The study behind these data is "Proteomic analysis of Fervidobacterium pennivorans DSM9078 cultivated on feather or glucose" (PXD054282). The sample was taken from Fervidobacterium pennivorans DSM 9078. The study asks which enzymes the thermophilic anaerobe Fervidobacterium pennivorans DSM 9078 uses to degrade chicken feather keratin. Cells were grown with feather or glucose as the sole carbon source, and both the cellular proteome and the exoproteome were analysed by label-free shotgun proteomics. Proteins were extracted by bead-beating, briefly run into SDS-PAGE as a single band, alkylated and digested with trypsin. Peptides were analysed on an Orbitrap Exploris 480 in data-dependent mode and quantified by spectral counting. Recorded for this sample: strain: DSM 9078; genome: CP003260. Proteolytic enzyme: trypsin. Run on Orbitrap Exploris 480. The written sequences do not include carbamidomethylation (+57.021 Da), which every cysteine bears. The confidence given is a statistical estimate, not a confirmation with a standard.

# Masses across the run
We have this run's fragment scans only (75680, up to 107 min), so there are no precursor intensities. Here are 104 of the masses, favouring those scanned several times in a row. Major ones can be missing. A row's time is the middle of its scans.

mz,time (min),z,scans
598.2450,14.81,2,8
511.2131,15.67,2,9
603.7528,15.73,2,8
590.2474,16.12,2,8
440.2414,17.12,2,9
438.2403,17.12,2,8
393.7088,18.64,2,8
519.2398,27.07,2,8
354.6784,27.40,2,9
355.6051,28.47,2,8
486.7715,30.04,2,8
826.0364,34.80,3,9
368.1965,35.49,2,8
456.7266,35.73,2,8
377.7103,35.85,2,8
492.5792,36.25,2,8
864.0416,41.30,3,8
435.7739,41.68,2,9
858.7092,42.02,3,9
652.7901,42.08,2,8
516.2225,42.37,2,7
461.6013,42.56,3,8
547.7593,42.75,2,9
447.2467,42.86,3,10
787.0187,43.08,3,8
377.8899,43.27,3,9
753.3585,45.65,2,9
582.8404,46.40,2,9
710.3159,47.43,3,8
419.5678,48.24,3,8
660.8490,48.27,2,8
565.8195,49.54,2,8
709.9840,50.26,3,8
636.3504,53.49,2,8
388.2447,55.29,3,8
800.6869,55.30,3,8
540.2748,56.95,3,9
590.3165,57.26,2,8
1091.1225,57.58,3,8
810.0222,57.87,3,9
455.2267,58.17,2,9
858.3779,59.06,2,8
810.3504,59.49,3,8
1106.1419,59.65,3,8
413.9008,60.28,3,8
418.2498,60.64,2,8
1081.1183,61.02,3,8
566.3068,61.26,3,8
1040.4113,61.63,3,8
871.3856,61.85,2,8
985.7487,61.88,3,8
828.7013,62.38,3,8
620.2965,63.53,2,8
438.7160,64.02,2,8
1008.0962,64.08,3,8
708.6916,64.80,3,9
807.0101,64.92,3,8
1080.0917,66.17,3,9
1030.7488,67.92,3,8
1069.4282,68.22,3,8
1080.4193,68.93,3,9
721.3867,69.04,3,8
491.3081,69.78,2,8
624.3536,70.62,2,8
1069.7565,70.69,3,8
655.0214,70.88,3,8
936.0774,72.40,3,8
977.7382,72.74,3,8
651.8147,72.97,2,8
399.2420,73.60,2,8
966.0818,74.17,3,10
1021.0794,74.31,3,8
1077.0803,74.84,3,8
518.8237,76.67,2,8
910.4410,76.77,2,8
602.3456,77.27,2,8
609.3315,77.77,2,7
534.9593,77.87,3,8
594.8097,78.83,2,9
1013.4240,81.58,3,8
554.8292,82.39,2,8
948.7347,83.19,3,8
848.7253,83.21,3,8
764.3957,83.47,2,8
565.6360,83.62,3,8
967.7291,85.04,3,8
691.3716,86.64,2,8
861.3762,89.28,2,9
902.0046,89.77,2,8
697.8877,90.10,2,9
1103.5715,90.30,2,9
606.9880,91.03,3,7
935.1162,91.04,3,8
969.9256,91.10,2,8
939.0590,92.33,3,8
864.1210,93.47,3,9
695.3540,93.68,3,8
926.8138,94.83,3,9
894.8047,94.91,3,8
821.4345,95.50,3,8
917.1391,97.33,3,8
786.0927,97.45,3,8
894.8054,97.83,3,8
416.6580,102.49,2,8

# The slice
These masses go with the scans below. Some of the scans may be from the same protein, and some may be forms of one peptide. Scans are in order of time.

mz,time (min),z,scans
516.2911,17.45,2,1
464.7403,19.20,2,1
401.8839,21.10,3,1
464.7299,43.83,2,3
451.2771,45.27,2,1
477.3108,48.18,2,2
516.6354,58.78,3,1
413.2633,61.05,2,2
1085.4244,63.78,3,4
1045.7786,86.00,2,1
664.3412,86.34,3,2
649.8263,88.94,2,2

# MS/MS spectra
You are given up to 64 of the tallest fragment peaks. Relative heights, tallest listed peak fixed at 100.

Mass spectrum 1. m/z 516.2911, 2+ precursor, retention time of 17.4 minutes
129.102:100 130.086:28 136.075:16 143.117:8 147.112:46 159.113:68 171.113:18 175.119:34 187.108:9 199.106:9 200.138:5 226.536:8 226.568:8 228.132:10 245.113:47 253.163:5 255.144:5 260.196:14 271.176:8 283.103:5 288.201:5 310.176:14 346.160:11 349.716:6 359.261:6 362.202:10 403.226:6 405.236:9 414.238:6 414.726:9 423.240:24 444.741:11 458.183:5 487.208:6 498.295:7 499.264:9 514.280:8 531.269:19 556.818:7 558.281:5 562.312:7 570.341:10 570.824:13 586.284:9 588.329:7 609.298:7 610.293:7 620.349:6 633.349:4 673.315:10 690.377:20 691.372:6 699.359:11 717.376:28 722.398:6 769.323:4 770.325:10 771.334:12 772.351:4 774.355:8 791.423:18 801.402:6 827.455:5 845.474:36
Top candidate: SVKENDVLK (confidence 0.99)
From: Diguanylate cyclase (GGDEF) domain-containing protein (Ferpe_1566, H9UDP0)
Ions assigned:
y1-H2O: 129.102
y1-NH3: 130.086
y1: 147.112
a2: 159.113
b2: 187.108
y2: 260.196
y3: 359.261
y7-H2O²⁺: 414.238
y7-NH3²⁺: 414.726
y7²⁺: 423.240
b5: 558.281
y5: 588.329
b6: 673.315
y6-H2O: 699.359
y6: 717.376
y7-H2O: 827.455
y7: 845.474

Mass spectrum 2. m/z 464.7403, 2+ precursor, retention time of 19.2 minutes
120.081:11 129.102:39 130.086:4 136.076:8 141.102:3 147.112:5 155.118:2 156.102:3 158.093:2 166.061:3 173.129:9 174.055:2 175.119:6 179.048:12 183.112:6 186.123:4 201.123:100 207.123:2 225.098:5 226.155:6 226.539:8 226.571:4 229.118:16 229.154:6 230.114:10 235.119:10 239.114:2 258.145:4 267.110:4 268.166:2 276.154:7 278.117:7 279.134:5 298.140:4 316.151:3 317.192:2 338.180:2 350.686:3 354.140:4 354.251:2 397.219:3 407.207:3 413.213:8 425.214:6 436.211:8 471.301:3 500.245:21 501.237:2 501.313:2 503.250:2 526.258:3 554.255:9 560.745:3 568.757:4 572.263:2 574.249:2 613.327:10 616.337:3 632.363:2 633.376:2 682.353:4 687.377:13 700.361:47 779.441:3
Top candidate: DLSISHEK (confidence 0.50) or DISISHEK (confidence 0.50)
The sequence fits with Ile and with Leu.
From: Diguanylate cyclase (GGDEF) domain-containing protein (Ferpe_1566, H9UDP0)
Ions assigned under the best match:
y1-H2O: 129.102
y1-NH3: 130.086
y1: 147.112
a2: 201.123
SH internal: 225.098
b2: 229.118
HE-CO internal: 239.114
y2-H2O: 258.145
HE internal: 267.110
y2: 276.154
b3-H2O: 298.140
b3: 316.151
ISH internal: 338.180
y6²⁺: 350.686
SHE internal: 354.140
y3: 413.213
SISH internal: 425.214
y4: 500.245
y5: 613.327
y6-H2O: 682.353
y6: 700.361

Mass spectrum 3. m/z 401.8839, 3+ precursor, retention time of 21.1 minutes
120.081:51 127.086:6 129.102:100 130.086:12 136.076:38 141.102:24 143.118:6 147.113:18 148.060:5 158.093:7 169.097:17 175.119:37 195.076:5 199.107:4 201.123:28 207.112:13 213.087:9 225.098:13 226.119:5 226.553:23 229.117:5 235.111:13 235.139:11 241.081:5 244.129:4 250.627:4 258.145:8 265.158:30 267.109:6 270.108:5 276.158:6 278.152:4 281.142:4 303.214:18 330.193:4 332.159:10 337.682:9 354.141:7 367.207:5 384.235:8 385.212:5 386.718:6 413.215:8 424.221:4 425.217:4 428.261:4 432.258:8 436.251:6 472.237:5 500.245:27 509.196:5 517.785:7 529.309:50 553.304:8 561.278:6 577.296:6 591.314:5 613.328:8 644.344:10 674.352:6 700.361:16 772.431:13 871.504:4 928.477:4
Top candidate: FKDLSISHEK (confidence 0.50) or FKDISISHEK (confidence 0.50)
The sequence fits with Ile and with Leu.
From: Diguanylate cyclase (GGDEF) domain-containing protein (Ferpe_1566, H9UDP0)
Ions assigned under the best match:
Imm-F: 120.081
y1-H2O: 129.102
y1-NH3: 130.086
y1: 147.113
y3²⁺: 207.112
b4-NH3²⁺: 244.129
y4²⁺: 250.627
y2-H2O: 258.145
y2: 276.158
SHE internal: 354.141
y3: 413.215
SISH internal: 425.217
y4: 500.245
b5: 591.314
y5: 613.328
y6: 700.361
b8: 928.477

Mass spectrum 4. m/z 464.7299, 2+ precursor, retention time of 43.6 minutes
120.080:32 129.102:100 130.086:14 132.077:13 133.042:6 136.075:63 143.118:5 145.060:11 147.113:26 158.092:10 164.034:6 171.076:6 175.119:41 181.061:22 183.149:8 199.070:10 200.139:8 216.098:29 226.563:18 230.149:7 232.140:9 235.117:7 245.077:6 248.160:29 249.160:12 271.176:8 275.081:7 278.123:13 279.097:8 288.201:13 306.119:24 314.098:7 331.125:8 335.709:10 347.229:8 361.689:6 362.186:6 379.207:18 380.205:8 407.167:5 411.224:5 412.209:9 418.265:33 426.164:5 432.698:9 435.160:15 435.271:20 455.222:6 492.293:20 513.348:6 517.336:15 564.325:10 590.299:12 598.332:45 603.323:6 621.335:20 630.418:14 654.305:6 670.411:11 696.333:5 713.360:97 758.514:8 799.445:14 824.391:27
Top candidate: SQDYFIR (confidence 0.99)
From: Diguanylate cyclase (GGDEF) domain-containing protein (Ferpe_1566, H9UDP0)
Ions assigned:
Imm-F: 120.080
Imm-Y: 136.075
y1-NH3: 158.092
y1: 175.119
b2-NH3: 199.070
b2: 216.098
y2-NH3: 271.176
y2: 288.201
b3-NH3: 314.098
b3: 331.125
y6-H2O²⁺: 412.209
DYF internal: 426.164
y3: 435.271
y4: 598.332
y5-NH3: 696.333
y5: 713.360
y6-NH3: 824.391
Further peaks fit a co-eluting peptide: NCDEIKLVAVTK/3 at m/z 463.92, with y1 147.113, y2 248.160, b2 275.081, y3 347.229, y4 418.265, y5 517.336, y6 630.418, y7 758.514

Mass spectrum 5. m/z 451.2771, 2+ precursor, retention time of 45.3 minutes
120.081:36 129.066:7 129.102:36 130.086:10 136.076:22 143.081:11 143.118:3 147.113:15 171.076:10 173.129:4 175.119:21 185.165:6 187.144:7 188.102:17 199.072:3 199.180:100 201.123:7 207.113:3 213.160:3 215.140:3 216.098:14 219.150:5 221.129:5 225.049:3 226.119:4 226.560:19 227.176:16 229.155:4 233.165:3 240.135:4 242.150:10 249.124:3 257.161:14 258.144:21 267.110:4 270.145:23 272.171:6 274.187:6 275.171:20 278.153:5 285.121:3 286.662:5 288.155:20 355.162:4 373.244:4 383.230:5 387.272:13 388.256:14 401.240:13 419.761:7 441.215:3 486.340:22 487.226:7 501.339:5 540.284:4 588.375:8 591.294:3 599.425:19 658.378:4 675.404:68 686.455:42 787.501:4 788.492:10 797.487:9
Top candidate: NTSLVLVR (confidence 0.99)
From: Flagellar biosynthesis protein FliZ (JM64_04170, A0A172T2T6)
Ions assigned:
y1: 175.119
a2: 188.102
b2-NH3: 199.072
b2: 216.098
y2-NH3: 257.161
y2: 274.187
b3-H2O: 285.121
y3: 387.272
y4: 486.340
y5: 599.425
y6: 686.455
y7: 787.501
Further peaks fit a co-eluting peptide: LISSIIQK/2 at m/z 451.29, with y1 147.113, b2 227.176, y2 275.171, y3 388.256, b4 401.240, y4 501.339, y5 588.375, y6 675.404, y7 788.492

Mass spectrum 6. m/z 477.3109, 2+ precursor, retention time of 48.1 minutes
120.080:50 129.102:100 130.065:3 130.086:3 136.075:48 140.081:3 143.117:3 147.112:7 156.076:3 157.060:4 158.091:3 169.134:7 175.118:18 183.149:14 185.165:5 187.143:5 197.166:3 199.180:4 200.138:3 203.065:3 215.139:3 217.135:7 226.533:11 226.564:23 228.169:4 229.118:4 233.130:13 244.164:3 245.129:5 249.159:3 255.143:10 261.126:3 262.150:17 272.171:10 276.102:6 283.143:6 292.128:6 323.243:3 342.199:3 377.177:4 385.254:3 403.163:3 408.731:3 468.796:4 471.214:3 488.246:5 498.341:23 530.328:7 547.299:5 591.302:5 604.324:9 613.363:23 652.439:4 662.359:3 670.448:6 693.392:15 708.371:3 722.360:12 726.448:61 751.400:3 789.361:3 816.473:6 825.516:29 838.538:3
Top candidate: KVIDLIPR (confidence 0.99)
From: Diguanylate cyclase (GGDEF) domain-containing protein (Ferpe_1566, H9UDP0)
Ions assigned:
y1-NH3: 158.091
y1: 175.118
b2: 228.169
y2-NH3: 255.143
y2: 272.171
b3-H2O: 323.243
IDL internal: 342.199
y3: 385.254
parent-NH3²⁺: 468.796
y4: 498.341
y5: 613.363
y6: 726.448
y7: 825.516

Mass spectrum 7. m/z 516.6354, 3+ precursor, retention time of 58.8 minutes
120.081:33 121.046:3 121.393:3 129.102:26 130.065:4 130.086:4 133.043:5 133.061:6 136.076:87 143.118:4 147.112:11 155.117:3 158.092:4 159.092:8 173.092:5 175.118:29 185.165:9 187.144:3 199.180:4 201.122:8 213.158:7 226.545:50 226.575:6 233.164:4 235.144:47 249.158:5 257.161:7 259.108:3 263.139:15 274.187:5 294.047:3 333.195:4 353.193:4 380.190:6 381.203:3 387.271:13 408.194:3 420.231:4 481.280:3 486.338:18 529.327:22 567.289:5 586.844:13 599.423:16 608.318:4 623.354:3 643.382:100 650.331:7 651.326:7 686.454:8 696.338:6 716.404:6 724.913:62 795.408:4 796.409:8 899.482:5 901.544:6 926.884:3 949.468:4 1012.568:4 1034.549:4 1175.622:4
Against scan 5, this peptide measures about 646.34 Da heavier. Shared peaks include that scan's y1, y2, y3, y4, y5 and y6.
Top candidate: VYLDRNTSLVLVR (confidence 0.99)
From: Flagellar biosynthesis protein FliZ (JM64_04170, A0A172T2T6)
Ions assigned:
Imm-Y: 136.076
y1-NH3: 158.092
y1: 175.118
LV-CO internal: 185.165
SL internal: 201.122
LV internal: 213.158
a2: 235.144
y2-NH3: 257.161
b2: 263.139
y2: 274.187
b6²⁺: 381.203
y3: 387.271
y4: 486.338
y9²⁺: 529.327
y10²⁺: 586.844
y5: 599.423
y11²⁺: 643.382
y6: 686.454
y12-NH3²⁺: 716.404
y12²⁺: 724.913
y8: 901.544
b8: 949.468

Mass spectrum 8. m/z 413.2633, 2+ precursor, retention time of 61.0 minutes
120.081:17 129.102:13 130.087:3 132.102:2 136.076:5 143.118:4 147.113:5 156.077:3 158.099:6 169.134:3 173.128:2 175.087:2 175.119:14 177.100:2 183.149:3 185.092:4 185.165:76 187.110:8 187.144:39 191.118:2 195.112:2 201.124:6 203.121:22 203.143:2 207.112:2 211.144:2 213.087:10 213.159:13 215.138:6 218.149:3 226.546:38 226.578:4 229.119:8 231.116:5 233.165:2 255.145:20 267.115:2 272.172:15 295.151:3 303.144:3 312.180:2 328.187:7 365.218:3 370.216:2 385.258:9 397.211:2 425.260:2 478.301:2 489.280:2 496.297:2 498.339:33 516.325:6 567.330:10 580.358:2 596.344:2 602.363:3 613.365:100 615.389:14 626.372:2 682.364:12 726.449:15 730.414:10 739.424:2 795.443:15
Against scan 6, the neutral mass is about 128.10 Da lighter. The peaks in common include scan 6's y1, y2, y3, y4, y5 and y6.
Top candidate: VIDLIPR (confidence 0.99)
From: Diguanylate cyclase (GGDEF) domain-containing protein (Ferpe_1566, H9UDP0)
Ions assigned:
y1: 175.119
IP-CO internal: 183.149
a2: 185.165
ID-CO internal: 201.124
IP internal: 211.144
b2: 213.159
ID internal: 229.119
y2-NH3: 255.145
y2: 272.172
b3: 328.187
y3: 385.258
y4: 498.339
y5-NH3: 596.344
y5: 613.365
y6: 726.449
Further peaks fit a co-eluting peptide: TIMVLDAAIHR/3 at m/z 413.90, with b2 215.138, y2 312.180, y3 425.260, y4 496.297, y6 682.364, y7 795.443

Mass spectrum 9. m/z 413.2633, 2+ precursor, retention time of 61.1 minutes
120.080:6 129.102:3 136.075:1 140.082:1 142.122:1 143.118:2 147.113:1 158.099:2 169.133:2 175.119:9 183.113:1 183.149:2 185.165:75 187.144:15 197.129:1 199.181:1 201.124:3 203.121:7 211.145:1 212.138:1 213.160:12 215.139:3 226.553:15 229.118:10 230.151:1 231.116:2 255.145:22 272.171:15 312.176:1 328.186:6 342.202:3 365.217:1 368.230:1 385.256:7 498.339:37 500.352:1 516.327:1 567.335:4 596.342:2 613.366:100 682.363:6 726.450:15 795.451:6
The same precursor as scan 8 and at about the same time. Recurring here: scan 8's b2, b3, y1, y2, y3, y4, y5 and y6.
Top candidate: VIDLIPR (confidence 0.99)
From: Diguanylate cyclase (GGDEF) domain-containing protein (Ferpe_1566, H9UDP0)
Ions assigned:
y1: 175.119
IP-CO internal: 183.149
a2: 185.165
ID-CO internal: 201.124
IP internal: 211.145
b2: 213.160
ID internal: 229.118
y2-NH3: 255.145
y2: 272.171
b3: 328.186
IDL internal: 342.202
y3-NH3: 368.230
y3: 385.256
y4: 498.339
y5-NH3: 596.342
y5: 613.366
y6: 726.450

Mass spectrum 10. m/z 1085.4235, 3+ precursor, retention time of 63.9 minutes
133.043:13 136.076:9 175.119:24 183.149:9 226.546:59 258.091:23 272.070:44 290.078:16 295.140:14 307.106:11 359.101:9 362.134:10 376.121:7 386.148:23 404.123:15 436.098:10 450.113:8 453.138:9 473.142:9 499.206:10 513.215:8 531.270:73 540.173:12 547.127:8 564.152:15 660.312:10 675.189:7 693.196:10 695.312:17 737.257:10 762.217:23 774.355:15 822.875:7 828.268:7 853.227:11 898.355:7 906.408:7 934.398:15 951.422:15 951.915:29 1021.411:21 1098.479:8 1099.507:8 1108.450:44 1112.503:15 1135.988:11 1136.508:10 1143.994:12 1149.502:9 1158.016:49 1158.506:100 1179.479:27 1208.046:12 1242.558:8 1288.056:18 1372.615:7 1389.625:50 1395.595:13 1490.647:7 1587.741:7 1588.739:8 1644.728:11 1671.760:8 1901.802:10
Top candidate: not identified

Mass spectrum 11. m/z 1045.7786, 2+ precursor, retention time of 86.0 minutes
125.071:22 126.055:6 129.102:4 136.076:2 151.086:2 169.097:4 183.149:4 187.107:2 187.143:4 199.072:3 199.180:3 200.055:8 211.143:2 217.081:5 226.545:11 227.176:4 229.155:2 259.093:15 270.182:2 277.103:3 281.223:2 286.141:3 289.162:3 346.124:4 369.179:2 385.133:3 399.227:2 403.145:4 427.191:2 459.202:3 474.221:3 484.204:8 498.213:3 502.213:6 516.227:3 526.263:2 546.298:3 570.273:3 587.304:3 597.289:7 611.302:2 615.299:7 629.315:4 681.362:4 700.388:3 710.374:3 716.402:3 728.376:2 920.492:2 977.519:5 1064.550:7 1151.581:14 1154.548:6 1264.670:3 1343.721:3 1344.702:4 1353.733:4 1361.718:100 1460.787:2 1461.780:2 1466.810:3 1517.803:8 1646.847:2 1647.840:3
Top candidate: unidentified

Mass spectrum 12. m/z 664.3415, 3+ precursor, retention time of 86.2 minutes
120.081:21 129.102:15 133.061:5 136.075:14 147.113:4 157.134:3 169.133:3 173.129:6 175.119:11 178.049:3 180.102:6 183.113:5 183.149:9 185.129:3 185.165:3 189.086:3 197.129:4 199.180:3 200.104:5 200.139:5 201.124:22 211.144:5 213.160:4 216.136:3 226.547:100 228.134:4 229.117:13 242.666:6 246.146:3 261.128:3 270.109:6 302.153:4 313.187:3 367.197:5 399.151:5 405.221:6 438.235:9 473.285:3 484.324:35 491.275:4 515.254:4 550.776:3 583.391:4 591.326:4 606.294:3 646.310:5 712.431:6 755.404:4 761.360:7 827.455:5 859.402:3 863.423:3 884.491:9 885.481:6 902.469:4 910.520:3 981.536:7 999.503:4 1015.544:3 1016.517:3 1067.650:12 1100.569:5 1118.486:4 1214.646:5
Top candidate: unknown

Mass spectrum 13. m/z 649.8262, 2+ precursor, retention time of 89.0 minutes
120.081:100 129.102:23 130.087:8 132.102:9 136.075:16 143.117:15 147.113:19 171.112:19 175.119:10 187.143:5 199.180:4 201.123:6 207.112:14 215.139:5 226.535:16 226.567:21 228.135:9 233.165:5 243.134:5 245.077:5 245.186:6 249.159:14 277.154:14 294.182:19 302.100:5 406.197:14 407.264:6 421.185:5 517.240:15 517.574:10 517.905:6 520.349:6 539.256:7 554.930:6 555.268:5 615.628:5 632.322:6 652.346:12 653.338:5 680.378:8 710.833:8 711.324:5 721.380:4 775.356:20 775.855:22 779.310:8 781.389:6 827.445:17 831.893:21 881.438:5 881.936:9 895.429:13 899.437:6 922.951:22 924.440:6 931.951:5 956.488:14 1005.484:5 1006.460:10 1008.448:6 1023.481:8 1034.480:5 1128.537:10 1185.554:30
Top candidate: LGGDEFCLIFK (confidence 0.99)
From: Diguanylate cyclase (GGDEF) domain-containing protein (Ferpe_1566, H9UDP0)
Ions assigned:
Imm-F: 120.081
y1-H2O: 129.102
y1-NH3: 130.087
a2: 143.117
y1: 147.113
b2: 171.112
b3: 228.135
DE internal: 245.077
y2-NH3: 277.154
y2: 294.182
GDE internal: 302.100
y3: 407.264
y4: 520.349
y5: 680.378
b7: 779.310
y6: 827.445
y7: 956.488
b9: 1005.484
y9: 1128.537
y10: 1185.554

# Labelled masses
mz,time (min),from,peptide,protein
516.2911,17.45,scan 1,SVKENDVLK,Diguanylate cyclase (GGDEF) domain-containing protein (H9UDP0)
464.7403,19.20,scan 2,DLSISHEK (I or L uncertain),Diguanylate cyclase (GGDEF) domain-containing protein (H9UDP0)
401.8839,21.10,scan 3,FKDLSISHEK (I or L uncertain),Diguanylate cyclase (GGDEF) domain-containing protein (H9UDP0)
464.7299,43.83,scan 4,SQDYFIR,Diguanylate cyclase (GGDEF) domain-containing protein (H9UDP0)
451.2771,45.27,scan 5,NTSLVLVR,Flagellar biosynthesis protein FliZ (A0A172T2T6)
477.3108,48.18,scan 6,KVIDLIPR,Diguanylate cyclase (GGDEF) domain-containing protein (H9UDP0)
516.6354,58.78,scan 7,VYLDRNTSLVLVR,Flagellar biosynthesis protein FliZ (A0A172T2T6)
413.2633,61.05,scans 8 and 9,VIDLIPR,Diguanylate cyclase (GGDEF) domain-containing protein (H9UDP0)
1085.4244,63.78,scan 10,unknown,-
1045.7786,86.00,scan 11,unknown,-
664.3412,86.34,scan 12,unknown,-
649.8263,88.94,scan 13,LGGDEFCLIFK,Diguanylate cyclase (GGDEF) domain-containing protein (H9UDP0)

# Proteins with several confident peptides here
- Scans 1, 2, 3, 4, 6, 8, 9 and 13: 7 peptides of Diguanylate cyclase (GGDEF) domain-containing protein (Ferpe_1566, H9UDP0). These scans cover residues 353-362, 379-386 and 427-453 of its 508 residues.
- Scans 5 and 7: 2 peptides of Flagellar biosynthesis protein FliZ (JM64_04170, A0A172T2T6). These scans cover residues 34-46 of its 95 residues.